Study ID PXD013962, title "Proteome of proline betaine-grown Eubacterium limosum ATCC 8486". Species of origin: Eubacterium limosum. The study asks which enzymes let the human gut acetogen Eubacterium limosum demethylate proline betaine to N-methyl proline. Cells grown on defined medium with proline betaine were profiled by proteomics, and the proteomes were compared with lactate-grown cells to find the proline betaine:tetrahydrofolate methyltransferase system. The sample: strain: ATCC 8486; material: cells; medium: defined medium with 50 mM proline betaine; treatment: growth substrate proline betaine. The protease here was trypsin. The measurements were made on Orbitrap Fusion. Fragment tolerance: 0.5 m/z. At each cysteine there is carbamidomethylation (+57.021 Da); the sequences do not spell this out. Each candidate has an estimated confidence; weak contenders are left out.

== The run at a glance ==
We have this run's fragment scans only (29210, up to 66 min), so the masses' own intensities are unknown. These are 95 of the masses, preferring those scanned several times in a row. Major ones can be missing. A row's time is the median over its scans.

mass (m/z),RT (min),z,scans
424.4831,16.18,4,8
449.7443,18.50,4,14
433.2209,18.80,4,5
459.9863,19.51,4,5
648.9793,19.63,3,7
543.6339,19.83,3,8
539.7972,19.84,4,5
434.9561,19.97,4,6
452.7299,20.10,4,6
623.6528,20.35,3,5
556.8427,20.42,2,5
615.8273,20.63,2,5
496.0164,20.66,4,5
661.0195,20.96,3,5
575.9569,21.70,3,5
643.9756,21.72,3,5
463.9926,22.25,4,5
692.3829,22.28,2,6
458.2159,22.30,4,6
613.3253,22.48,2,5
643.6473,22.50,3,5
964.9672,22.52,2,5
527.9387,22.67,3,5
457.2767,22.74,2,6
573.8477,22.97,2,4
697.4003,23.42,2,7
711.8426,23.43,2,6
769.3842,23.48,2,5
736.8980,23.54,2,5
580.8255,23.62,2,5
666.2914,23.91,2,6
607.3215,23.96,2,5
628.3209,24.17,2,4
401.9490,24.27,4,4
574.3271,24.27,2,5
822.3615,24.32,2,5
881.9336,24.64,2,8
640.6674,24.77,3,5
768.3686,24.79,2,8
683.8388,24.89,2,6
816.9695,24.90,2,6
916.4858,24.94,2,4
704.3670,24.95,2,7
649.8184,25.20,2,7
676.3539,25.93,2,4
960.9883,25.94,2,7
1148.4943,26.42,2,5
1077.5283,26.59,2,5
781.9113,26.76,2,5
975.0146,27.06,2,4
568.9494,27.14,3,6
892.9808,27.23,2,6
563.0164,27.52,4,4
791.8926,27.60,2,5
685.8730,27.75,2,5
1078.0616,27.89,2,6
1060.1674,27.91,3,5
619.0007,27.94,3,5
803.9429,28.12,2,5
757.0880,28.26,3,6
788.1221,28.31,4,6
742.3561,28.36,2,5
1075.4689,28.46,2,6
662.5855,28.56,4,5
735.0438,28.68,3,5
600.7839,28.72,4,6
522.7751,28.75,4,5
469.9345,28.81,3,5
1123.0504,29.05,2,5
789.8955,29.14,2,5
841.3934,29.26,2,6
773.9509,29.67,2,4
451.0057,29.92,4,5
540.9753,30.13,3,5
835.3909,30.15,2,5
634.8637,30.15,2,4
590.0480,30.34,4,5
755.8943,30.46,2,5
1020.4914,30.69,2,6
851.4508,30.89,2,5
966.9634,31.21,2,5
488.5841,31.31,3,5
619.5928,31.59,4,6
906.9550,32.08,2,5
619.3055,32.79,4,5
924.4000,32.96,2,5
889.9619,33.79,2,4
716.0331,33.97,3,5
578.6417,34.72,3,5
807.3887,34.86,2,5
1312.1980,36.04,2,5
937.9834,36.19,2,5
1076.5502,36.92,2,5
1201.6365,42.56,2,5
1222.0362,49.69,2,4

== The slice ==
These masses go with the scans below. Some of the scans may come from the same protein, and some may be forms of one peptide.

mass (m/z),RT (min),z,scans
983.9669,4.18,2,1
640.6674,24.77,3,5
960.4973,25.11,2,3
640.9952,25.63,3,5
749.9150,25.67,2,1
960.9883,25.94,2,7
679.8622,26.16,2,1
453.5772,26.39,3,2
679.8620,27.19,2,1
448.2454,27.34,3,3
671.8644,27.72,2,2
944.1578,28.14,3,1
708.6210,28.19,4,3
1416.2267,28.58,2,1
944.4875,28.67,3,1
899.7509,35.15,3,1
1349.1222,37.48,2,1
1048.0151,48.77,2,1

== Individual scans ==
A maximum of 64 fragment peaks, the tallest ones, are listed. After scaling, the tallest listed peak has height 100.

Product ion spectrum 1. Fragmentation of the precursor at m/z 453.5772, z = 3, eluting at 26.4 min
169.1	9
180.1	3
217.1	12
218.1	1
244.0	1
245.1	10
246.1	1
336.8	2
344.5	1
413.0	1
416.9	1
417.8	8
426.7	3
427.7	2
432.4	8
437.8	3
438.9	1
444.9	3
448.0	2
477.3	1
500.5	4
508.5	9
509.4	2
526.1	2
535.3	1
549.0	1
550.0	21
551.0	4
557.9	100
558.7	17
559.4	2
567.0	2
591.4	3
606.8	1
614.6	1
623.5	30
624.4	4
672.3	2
Best candidate: IM(ox)VTLLHEMQK
Chance of being right: 0.98
Protein: Acetyl-CoA acetyltransferase (B2M23_01195, A0AAC9QRC8)
Marked peaks:
mz,ion
500.5,y8++
550.0,y9++
623.5,y10++

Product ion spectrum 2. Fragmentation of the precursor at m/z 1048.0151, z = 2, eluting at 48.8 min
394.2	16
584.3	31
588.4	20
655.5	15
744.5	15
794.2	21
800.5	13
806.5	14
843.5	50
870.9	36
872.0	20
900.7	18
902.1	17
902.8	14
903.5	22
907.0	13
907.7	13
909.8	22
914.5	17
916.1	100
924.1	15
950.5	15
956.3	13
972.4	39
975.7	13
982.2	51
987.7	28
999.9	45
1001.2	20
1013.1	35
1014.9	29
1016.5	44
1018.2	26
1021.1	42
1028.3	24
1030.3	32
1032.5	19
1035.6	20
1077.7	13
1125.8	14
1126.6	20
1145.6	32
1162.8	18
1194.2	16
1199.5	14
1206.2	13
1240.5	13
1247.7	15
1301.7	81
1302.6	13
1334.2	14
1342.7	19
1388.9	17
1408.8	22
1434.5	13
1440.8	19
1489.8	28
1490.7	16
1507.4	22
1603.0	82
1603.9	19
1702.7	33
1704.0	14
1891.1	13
Best candidate: KGLATLCVGGGMGVSTIVEMD
Chance of being right: 0.99
Protein: Acetyl-CoA acetyltransferase (B2M23_01195, A0AAC9QRC8)
Marked peaks:
mz,ion
394.2,y3
950.5,y9
584.3,b6
744.5,b7
843.5,b8
900.7,b9
1145.6,b12
1301.7,b14
1489.8,b16
1603.0,b17
916.1,b19++
588.4,y5-H2O
1302.6,b14 13C
1490.7,b16 13C
1603.9,b17 13C

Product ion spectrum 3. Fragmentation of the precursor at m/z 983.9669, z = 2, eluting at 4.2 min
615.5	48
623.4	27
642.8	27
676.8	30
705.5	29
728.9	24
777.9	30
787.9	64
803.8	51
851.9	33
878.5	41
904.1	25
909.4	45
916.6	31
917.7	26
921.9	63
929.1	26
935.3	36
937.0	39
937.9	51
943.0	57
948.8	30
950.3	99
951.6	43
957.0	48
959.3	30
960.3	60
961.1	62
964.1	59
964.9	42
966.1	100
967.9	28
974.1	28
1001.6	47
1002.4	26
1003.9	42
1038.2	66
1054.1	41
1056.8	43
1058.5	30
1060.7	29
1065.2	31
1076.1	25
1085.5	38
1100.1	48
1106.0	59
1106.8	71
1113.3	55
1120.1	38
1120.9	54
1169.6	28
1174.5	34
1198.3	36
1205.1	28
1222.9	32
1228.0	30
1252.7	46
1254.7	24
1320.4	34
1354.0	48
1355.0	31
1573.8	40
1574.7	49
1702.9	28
Best candidate: GLATLCVGGGMGVSTIVEMD
Chance of being right: 0.60
Next best: something else (prob. 0.40)
Protein: Acetyl-CoA acetyltransferase (B2M23_01195, A0AAC9QRC8), if the peptide is right
Marked peaks:
mz,ion
950.3,y9
1252.7,y13
1573.8,b17
1702.9,b18

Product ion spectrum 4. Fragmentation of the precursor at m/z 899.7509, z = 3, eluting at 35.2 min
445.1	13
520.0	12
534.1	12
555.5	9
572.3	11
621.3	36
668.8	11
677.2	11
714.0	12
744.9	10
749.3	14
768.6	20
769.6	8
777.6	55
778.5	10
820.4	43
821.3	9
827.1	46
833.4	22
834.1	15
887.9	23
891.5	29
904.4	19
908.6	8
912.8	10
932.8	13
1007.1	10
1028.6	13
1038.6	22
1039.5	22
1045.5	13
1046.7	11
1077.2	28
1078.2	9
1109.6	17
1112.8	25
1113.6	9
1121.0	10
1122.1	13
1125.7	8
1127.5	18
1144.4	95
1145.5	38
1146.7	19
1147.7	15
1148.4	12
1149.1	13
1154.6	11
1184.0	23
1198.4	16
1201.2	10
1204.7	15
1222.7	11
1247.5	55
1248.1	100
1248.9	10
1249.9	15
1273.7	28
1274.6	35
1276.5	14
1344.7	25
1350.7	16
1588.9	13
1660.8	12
Best candidate: AGLTIDDMDLVEAN(deam)EAFAAQSCAVGK
Chance of being right: 0.95
Protein: Acetyl-CoA acetyltransferase (B2M23_01195, A0AAC9QRC8)
Marked peaks:
mz,ion
621.3,y6
749.3,y7
820.4,y8
891.5,y9
1038.6,y10
520.0,y10++
1109.6,y11
555.5,y11++
677.2,y13++
777.6,y15++
827.1,y16++
1045.5,b10
1144.4,b11
1273.7,b12
1344.7,b13
1247.5,b24++
821.3,y8 13C
1145.5,b11 13C

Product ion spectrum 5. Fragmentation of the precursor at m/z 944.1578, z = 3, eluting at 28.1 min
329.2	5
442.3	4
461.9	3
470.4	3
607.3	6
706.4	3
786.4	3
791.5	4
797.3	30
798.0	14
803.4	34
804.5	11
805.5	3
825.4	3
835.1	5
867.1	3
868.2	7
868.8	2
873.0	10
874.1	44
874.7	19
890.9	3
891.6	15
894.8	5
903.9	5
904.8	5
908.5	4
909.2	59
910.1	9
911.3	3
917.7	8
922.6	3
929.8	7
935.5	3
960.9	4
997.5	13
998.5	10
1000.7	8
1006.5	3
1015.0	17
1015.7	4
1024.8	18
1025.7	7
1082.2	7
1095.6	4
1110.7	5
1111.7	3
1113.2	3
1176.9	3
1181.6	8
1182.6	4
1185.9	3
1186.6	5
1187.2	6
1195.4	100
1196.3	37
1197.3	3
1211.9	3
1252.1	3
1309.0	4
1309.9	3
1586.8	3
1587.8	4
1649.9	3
Best candidate: TLNIPEDKLNVNGGAIALGHPVGASGCR
Chance of being right: 0.99
Protein: Acetyl-CoA acetyltransferase (B2M23_01195, A0AAC9QRC8)
Marked peaks:
mz,ion
607.3,y6
706.4,y7
803.4,y8
997.5,y10
1181.6,y12
1024.8,y21++
1082.2,y22++
1195.4,y24++
873.0,y26+++
329.2,b3
442.3,b4
1649.9,b16
825.4,b16++
917.7,b18++
1015.0,b20++
1176.9,b24++
786.4,y8-NH3
797.3,y17++ or y24+++
804.5,y8 13C
998.5,y10 13C
1182.6,y12 13C

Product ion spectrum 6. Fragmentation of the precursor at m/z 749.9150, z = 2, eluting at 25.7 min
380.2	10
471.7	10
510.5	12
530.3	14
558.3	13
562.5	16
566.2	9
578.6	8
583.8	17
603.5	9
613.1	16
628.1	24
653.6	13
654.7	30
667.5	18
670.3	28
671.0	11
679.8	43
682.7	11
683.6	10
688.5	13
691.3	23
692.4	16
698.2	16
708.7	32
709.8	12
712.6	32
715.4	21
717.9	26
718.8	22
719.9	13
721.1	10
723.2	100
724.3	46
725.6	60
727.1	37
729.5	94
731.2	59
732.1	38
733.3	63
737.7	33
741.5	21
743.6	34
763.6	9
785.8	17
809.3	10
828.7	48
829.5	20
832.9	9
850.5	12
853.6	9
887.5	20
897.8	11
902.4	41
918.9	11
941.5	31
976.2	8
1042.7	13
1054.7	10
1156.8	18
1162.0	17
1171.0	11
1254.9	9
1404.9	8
Best candidate: IMVTLLHEMQKR
Chance of being right: 0.90
Protein: Acetyl-CoA acetyltransferase (B2M23_01195, A0AAC9QRC8)
Marked peaks:
mz,ion
562.5,y4
691.3,y5
828.7,y6
941.5,y7
1054.7,y8
578.6,y9++
1254.9,y10
628.1,y10++
558.3,b5
653.6,b6-H2O
530.3,a5
829.5,y6 13C

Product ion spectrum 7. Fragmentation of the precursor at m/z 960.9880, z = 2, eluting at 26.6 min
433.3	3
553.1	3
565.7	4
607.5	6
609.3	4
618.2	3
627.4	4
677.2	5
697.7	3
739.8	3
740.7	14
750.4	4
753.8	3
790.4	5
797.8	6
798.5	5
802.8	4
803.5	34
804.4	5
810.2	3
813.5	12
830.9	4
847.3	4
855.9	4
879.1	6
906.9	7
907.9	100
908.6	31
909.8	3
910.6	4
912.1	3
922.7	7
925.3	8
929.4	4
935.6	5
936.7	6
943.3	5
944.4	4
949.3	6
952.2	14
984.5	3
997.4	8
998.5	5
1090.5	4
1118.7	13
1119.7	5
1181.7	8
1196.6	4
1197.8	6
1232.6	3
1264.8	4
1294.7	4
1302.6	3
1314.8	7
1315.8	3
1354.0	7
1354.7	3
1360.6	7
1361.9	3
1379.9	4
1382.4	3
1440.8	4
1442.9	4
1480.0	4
Relative to scan 5, the neutral mass is about 909.49 Da lighter. Shared peaks include that scan's y8, y10 and y12.
Best candidate: LNVN(deam)GGAIALGHPVGASGCR
Chance of being right: 0.70
Next best: LN(deam)VNGGAIALGHPVGASGCR (prob. 0.10); something else (prob. 0.20)
Positional isomers that this scan does not fully resolve.
Protein: Acetyl-CoA acetyltransferase (B2M23_01195, A0AAC9QRC8), if the peptide is right
Marked peaks under the best match:
mz,ion
803.5,y8
997.4,y10
1181.7,y12
1294.7,y13
1480.0,y16
627.4,b7
1118.7,b12
1314.8,b14
1442.9,b16
1197.8,b13-H2O
740.7,b8 or y16++
952.2,parent-H2O++
804.4,y8 13C
998.5,y10 13C
1119.7,b12 13C
1315.8,b14 13C

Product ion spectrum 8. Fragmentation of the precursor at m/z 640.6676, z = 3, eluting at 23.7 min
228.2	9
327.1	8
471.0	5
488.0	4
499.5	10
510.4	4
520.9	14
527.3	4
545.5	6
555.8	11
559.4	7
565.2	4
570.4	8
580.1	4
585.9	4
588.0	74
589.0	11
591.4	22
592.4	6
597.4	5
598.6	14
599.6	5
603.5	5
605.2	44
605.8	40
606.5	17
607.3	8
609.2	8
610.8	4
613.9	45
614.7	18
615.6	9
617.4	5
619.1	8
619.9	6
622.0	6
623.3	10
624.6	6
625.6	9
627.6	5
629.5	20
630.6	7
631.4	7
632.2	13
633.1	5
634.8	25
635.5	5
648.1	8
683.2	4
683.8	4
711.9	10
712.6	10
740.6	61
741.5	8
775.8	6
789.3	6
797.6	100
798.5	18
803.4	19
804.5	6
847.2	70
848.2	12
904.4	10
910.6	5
Best candidate: LNVNGGAIALGHPVGASGCR
Chance of being right: 0.99
Protein: Acetyl-CoA acetyltransferase (B2M23_01195, A0AAC9QRC8)
Marked peaks:
mz,ion
803.4,y8
499.5,y10++
555.8,y11++
591.4,y12++
648.1,y13++
711.9,y15++
740.6,y16++
797.6,y17++
847.2,y18++
904.4,y19++
228.2,b2
327.1,b3
634.8,parent-H2O+++
804.5,y8 13C

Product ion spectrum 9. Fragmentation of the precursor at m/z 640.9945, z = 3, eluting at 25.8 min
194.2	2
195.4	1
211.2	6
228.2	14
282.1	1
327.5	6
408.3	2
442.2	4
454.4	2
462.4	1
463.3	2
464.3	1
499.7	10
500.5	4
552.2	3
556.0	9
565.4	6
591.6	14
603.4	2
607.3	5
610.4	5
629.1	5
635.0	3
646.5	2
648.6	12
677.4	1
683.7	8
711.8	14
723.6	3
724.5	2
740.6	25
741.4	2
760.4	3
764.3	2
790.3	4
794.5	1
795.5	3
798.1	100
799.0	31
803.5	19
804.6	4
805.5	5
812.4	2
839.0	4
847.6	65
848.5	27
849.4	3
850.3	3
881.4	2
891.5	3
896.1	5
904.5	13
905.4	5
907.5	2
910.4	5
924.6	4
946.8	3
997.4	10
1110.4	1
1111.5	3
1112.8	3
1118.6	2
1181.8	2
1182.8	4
Compared with scan 8, the neutral mass is about 0.98 Da heavier. Recurring here: that scan's y8, y10++, y11++, y12++, y15++, y17++, y18++ and y19++.
Best candidate: LNVN(deam)GGAIALGHPVGASGCR
Chance of being right: 0.95
Protein: Acetyl-CoA acetyltransferase (B2M23_01195, A0AAC9QRC8)
Marked peaks:
mz,ion
607.3,y6
803.5,y8
997.4,y10
499.7,y10++
556.0,y11++
1181.8,y12
591.6,y12++
683.7,y14++
711.8,y15++
798.1,y17++
847.6,y18++
904.5,y19++
228.2,b2
327.5,b3
442.2,b4
924.6,b10
1118.6,b12
211.2,b2-NH3
610.4,b7-NH3
740.6,y16++ or b8
804.6,y8 13C

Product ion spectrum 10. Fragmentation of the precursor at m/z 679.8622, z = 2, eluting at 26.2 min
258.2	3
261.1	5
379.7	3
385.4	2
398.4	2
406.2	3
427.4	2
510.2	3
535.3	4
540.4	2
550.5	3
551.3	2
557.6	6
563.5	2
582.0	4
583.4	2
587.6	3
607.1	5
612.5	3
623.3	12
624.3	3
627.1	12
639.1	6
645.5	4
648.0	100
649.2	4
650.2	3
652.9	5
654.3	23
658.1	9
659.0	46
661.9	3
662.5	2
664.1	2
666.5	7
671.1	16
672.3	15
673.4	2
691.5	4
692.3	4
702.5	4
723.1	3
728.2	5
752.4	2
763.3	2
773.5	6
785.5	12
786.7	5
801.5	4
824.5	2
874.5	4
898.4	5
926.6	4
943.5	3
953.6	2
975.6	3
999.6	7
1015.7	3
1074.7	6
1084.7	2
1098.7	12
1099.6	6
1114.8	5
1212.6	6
Best candidate: IM(ox)VTLLHEMQK
Chance of being right: 0.99
Protein: Acetyl-CoA acetyltransferase (B2M23_01195, A0AAC9QRC8)
Marked peaks:
mz,ion
406.2,y3
535.3,y4
785.5,y6
999.6,y8
1098.7,y9
623.3,y10++
261.1,b2
824.5,b7
953.6,b8
1084.7,b9
1212.6,b10
258.2,y2-NH3
654.3,y5-H2O
671.1,parent-H2O++
1099.6,y9 13C

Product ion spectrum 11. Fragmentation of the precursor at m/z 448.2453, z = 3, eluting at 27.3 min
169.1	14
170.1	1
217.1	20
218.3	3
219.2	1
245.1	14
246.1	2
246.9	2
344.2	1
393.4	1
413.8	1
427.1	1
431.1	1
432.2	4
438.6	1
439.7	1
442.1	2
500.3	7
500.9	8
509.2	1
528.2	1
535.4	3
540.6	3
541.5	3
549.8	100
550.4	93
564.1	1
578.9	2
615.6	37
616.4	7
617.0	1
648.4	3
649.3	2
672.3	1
Relative to scan 1, the neutral mass is about 16.00 Da lighter. Shared peaks include scan 1's y8++ and y9++. Moved by the same mass, divided by the ion's charge: that scan's y10++ to 615.6.
Best candidate: IMVTLLHEMQK
Chance of being right: 0.99
Protein: Acetyl-CoA acetyltransferase (B2M23_01195, A0AAC9QRC8)
Marked peaks:
mz,ion
500.3,y8++
549.8,y9++
615.6,y10++
245.1,b2
217.1,a2

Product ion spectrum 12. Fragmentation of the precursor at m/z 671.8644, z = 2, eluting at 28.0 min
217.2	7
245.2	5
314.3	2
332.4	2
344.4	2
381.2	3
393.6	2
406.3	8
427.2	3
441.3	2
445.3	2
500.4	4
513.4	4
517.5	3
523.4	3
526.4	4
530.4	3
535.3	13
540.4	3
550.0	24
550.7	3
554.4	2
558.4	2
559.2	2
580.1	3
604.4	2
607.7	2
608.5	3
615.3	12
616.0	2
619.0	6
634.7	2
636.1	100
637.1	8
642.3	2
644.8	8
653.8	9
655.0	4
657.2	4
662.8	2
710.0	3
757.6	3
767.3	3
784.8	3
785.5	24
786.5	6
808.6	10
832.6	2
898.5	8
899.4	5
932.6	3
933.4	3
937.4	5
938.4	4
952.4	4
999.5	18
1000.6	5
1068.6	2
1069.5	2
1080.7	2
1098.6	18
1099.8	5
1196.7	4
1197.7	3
Same neutral mass as scan 11, at another charge. Shared peaks include scan 11's b2, y8++, y9++ and y10++.
Best candidate: IMVTLLHEMQK
Chance of being right: 0.99
Protein: Acetyl-CoA acetyltransferase (B2M23_01195, A0AAC9QRC8)
Marked peaks:
mz,ion
406.3,y3
535.3,y4
785.5,y6
898.5,y7
999.5,y8
500.4,y8++
1098.6,y9
550.0,y9++
615.3,y10++
245.2,b2
445.3,b4
558.4,b5
808.6,b7
1068.6,b9
1196.7,b10
767.3,y6-H2O
540.4,b5-H2O
217.2,a2
530.4,a5
786.5,y6 13C
899.4,y7 13C
1000.6,y8 13C
1099.8,y9 13C
1197.7,b10 13C

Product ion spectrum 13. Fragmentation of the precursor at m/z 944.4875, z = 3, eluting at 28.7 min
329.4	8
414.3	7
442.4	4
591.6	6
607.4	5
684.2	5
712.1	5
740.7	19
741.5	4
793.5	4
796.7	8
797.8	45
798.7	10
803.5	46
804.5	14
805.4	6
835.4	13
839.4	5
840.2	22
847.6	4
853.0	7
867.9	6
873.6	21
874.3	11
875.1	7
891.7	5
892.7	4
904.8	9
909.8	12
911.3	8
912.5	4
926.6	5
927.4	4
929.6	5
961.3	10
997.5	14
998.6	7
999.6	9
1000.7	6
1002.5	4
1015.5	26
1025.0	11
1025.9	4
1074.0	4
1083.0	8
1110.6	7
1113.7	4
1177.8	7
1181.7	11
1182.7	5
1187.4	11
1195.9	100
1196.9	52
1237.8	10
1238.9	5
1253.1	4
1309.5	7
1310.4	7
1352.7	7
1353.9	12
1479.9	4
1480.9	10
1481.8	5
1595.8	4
Against scan 5, this peptide measures about 0.99 Da heavier. Shared peaks include that scan's b3, b4, y6, y8, y10, y12 and y24++.
Best candidate: TLNIPEDKLNVN(deam)GGAIALGHPVGASGCR
Chance of being right: 0.95
Protein: Acetyl-CoA acetyltransferase (B2M23_01195, A0AAC9QRC8)
Marked peaks:
mz,ion
607.4,y6
803.5,y8
997.5,y10
1110.6,y11
1181.7,y12
591.6,y12++
712.1,y15++
1479.9,y16
740.7,y16++
847.6,y18++
904.8,y19++
961.3,y20++
1083.0,y22++
1195.9,y24++
835.4,y25+++
1309.5,y26++
873.6,y26+++
329.4,b3
442.4,b4
1237.8,b11
1352.7,b12
1015.5,b20++
797.8,y24+++ or y17++
804.5,y8 13C
998.6,y10 13C
1182.7,y12 13C
1238.9,b11 13C

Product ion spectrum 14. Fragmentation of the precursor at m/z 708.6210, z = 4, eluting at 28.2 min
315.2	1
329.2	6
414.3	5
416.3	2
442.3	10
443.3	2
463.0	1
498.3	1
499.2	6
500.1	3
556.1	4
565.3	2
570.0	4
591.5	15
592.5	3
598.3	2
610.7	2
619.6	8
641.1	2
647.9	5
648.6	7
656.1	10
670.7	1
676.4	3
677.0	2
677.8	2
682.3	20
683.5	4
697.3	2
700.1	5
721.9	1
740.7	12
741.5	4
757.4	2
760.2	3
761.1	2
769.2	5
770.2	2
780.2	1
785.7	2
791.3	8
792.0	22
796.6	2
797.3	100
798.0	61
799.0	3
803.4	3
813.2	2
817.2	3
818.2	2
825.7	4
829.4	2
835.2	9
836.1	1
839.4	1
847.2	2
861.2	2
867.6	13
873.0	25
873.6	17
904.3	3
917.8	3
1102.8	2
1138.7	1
Best candidate: TLNIPEDKLNVNGGAIALGHPVGASGCR at M+1
Chance of being right: 0.95
Protein: Acetyl-CoA acetyltransferase (B2M23_01195, A0AAC9QRC8)
Marked peaks:
mz,ion
803.4,y8
499.2,y10++
591.5,y12++
647.9,y13++
740.7,y16++
847.2,y18++
835.2,y25+++
873.0,y26+++
329.2,b3
442.3,b4
570.0,b10++
619.6,b11++
676.4,b12++
769.2,b15++
825.7,b16++
861.2,b17++
917.8,b18++
791.3,y24-H2O+++
414.3,a4
797.3,y17++ or y24+++
443.3,b4 13C

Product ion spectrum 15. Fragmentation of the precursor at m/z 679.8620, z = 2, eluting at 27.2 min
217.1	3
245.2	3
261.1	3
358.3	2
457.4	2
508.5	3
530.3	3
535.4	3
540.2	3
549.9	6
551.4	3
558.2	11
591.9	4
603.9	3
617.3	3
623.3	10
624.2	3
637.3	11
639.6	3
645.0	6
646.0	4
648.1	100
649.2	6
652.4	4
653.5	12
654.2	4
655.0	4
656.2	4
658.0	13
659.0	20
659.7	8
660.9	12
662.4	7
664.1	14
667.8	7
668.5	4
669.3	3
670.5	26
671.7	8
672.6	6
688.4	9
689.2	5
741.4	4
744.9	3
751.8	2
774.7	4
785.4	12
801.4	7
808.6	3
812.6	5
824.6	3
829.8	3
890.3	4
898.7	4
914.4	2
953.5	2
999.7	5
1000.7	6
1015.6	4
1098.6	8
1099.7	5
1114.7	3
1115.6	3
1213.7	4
The same precursor as scan 10. Recurring here: that scan's b2, b7, b8, y4, y6, y8, y9 and y10++.
Best candidate: IM(ox)VTLLHEMQK
Chance of being right: 0.70
Next best: IMVTLLHEM(ox)QK (prob. 0.25)
Positional isomers that this scan does not fully resolve.
Protein: Acetyl-CoA acetyltransferase (B2M23_01195, A0AAC9QRC8)
Marked peaks under the best match:
mz,ion
535.4,y4
785.4,y6
999.7,y8
1098.6,y9
623.3,y10++
261.1,b2
824.6,b7
953.5,b8
654.2,y5-H2O
1099.7,y9 13C

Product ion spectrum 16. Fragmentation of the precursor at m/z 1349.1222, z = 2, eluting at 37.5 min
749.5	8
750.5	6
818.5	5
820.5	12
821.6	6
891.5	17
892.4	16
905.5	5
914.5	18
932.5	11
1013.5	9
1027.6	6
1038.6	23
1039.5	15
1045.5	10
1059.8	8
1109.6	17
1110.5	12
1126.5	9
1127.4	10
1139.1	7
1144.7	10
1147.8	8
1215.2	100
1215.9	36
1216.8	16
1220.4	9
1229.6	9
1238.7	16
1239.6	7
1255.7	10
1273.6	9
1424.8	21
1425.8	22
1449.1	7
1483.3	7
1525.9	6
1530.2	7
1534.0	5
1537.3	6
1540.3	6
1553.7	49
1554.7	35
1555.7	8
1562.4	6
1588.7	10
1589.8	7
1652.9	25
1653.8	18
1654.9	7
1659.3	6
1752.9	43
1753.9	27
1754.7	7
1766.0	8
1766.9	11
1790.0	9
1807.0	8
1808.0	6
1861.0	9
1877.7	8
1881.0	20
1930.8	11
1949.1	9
The same neutral mass as scan 4, at another charge, but 2 min later. Recurring here: scan 4's b10, b11, b12, y7, y8, y9, y10 and y11.
Best candidate: AGLTIDDMDLVEAN(deam)EAFAAQSCAVGK
Chance of being right: 0.85
Next best: something else (prob. 0.15)
Protein: Acetyl-CoA acetyltransferase (B2M23_01195, A0AAC9QRC8)
Marked peaks:
mz,ion
749.5,y7
820.5,y8
891.5,y9
1038.6,y10
1109.6,y11
1238.7,y12
1424.8,y14
1553.7,y15
1652.9,y16
1766.0,y17
1881.0,y18
932.5,b9
1045.5,b10
1144.7,b11
1273.6,b12
1588.7,b15
1807.0,b17
1949.1,b19
914.5,b9-H2O
1027.6,b10-H2O
1126.5,b11-H2O
1255.7,b12-H2O
1861.0,b18-NH3
821.6,y8 13C
1039.5,y10 13C
1110.5,y11 13C
1239.6,y12 13C
1425.8,y14 13C
1554.7,y15 13C
1589.8,b15 13C
1653.8,y16 13C
1808.0,b17 13C

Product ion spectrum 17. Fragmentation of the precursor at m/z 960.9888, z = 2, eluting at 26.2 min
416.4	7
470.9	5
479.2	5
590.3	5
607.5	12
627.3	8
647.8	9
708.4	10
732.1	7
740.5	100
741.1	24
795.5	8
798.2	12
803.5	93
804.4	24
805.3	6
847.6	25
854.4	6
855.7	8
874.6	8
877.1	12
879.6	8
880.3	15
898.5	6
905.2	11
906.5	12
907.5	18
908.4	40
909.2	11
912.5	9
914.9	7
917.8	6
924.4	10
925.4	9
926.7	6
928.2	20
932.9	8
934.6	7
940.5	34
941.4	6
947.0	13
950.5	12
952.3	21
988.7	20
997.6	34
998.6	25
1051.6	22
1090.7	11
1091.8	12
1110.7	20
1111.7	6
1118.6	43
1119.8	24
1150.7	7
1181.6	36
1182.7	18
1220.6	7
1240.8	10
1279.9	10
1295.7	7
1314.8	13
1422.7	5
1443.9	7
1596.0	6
The same neutral mass as scan 9, in a different charge state and at about the same time. Recurring here: scan 9's b12, y6, y8, y10, y12, y17++ and y18++.
Best candidate: LNVN(deam)GGAIALGHPVGASGCR
Chance of being right: 0.95
Protein: Acetyl-CoA acetyltransferase (B2M23_01195, A0AAC9QRC8)
Marked peaks:
mz,ion
479.2,y4
607.5,y6
803.5,y8
940.5,y9
997.6,y10
1110.7,y11
1181.6,y12
647.8,y13++
1422.7,y15
798.2,y17++
847.6,y18++
627.3,b7
740.5,b8
1118.6,b12
1314.8,b14
590.3,y6-NH3
906.5,b10-H2O
907.5,b10-NH3
1090.7,a12
952.3,parent-H2O++
804.4,y8 13C
941.4,y9 13C
998.6,y10 13C
1111.7,y11 13C
1119.8,b12 13C
1182.7,y12 13C

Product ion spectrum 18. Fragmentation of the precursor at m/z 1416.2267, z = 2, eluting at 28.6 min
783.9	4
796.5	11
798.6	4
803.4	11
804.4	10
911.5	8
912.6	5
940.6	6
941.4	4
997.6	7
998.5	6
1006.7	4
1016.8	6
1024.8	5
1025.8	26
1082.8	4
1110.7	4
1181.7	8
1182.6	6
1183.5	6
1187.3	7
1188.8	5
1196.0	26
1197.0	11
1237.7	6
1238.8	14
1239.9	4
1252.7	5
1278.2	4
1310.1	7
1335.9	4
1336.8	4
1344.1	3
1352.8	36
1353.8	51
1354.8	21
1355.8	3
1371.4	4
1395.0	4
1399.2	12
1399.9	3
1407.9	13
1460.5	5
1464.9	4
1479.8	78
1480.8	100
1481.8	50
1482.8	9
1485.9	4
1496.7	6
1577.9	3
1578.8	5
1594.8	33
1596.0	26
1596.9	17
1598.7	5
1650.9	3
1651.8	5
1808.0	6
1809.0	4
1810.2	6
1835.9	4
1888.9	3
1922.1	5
The same neutral mass as scan 13, at another charge and at about the same time. Recurring here: that scan's b11, b12, y8, y10, y12, y16 and y24++.
Best candidate: TLNIPEDKLNVN(deam)GGAIALGHPVGASGCR
Chance of being right: 0.90
Protein: Acetyl-CoA acetyltransferase (B2M23_01195, A0AAC9QRC8)
Marked peaks:
mz,ion
803.4,y8
940.6,y9
997.6,y10
1181.7,y12
1479.8,y16
1594.8,y17
1808.0,y19
1196.0,y24++
911.5,b8
1237.7,b11
1352.8,b12
1650.9,b16
1577.9,y17-NH3
1006.7,b9-H2O
912.6,b8 13C
1182.6,y12 13C
1596.0,y17 13C
1809.0,y19 13C

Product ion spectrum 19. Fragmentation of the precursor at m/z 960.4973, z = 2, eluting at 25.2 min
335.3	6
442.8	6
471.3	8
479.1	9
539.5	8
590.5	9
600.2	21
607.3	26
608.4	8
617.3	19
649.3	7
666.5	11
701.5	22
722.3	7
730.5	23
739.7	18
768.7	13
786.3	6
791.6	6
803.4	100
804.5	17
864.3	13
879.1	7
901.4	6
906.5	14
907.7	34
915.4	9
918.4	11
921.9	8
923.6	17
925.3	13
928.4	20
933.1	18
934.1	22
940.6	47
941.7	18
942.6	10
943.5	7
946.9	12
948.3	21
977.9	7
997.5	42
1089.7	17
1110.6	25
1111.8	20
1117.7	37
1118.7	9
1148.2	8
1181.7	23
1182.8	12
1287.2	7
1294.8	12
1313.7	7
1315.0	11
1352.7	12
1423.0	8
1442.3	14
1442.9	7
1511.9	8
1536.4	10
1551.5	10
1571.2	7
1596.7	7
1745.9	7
Compared with scan 9, this peptide measures about 0.98 Da lighter. Recurring here: scan 9's y6, y8, y10 and y12.
Best candidate: LNVNGGAIALGHPVGASGCR
Chance of being right: 0.99
Protein: Acetyl-CoA acetyltransferase (B2M23_01195, A0AAC9QRC8)
Marked peaks:
mz,ion
335.3,y2
479.1,y4
607.3,y6
803.4,y8
940.6,y9
997.5,y10
1110.6,y11
1181.7,y12
1294.8,y13
1423.0,y15
923.6,b10
1117.7,b12
1313.7,b14
1745.9,b19
786.3,y8-NH3
906.5,b10-NH3
1352.7,b15-H2O
1511.9,b17-NH3
804.5,y8 13C
941.7,y9 13C
1118.7,b12 13C
1182.8,y12 13C

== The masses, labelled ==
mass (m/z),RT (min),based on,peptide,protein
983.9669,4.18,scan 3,GLATLCVGGGMGVSTIVEMD (uncertain),"Acetyl-CoA acetyltransferase (A0AAC9QRC8), if the peptide is right"
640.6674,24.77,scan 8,LNVNGGAIALGHPVGASGCR,Acetyl-CoA acetyltransferase (A0AAC9QRC8)
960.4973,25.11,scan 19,LNVNGGAIALGHPVGASGCR,Acetyl-CoA acetyltransferase (A0AAC9QRC8)
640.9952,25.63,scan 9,LNVN(deam)GGAIALGHPVGASGCR,Acetyl-CoA acetyltransferase (A0AAC9QRC8)
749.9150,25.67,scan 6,IMVTLLHEMQKR,Acetyl-CoA acetyltransferase (A0AAC9QRC8)
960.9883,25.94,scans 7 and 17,LNVN(deam)GGAIALGHPVGASGCR,Acetyl-CoA acetyltransferase (A0AAC9QRC8)
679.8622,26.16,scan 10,IM(ox)VTLLHEMQK,Acetyl-CoA acetyltransferase (A0AAC9QRC8)
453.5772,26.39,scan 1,IM(ox)VTLLHEMQK,Acetyl-CoA acetyltransferase (A0AAC9QRC8)
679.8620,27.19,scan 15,IM(ox)VTLLHEMQK (site uncertain),Acetyl-CoA acetyltransferase (A0AAC9QRC8)
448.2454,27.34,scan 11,IMVTLLHEMQK,Acetyl-CoA acetyltransferase (A0AAC9QRC8)
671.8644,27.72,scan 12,IMVTLLHEMQK,Acetyl-CoA acetyltransferase (A0AAC9QRC8)
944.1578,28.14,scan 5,TLNIPEDKLNVNGGAIALGHPVGASGCR,Acetyl-CoA acetyltransferase (A0AAC9QRC8)
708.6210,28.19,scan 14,TLNIPEDKLNVNGGAIALGHPVGASGCR at M+1,Acetyl-CoA acetyltransferase (A0AAC9QRC8)
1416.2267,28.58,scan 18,TLNIPEDKLNVN(deam)GGAIALGHPVGASGCR,Acetyl-CoA acetyltransferase (A0AAC9QRC8)
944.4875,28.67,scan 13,TLNIPEDKLNVN(deam)GGAIALGHPVGASGCR,Acetyl-CoA acetyltransferase (A0AAC9QRC8)
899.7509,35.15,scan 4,AGLTIDDMDLVEAN(deam)EAFAAQSCAVGK,Acetyl-CoA acetyltransferase (A0AAC9QRC8)
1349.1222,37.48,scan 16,AGLTIDDMDLVEAN(deam)EAFAAQSCAVGK,Acetyl-CoA acetyltransferase (A0AAC9QRC8)
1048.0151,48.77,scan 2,KGLATLCVGGGMGVSTIVEMD,Acetyl-CoA acetyltransferase (A0AAC9QRC8)

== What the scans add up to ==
- Scans 1, 2, 4, 5, 6, 8, 9, 10, 11, 12, 13, 14, 15, 16, 17, 18 and 19: 6 peptides of Acetyl-CoA acetyltransferase (B2M23_01195, A0AAC9QRC8). These scans cover residues 304-369 and 373-393 of its 393 residues. Scans 3 and 7 may belong here too.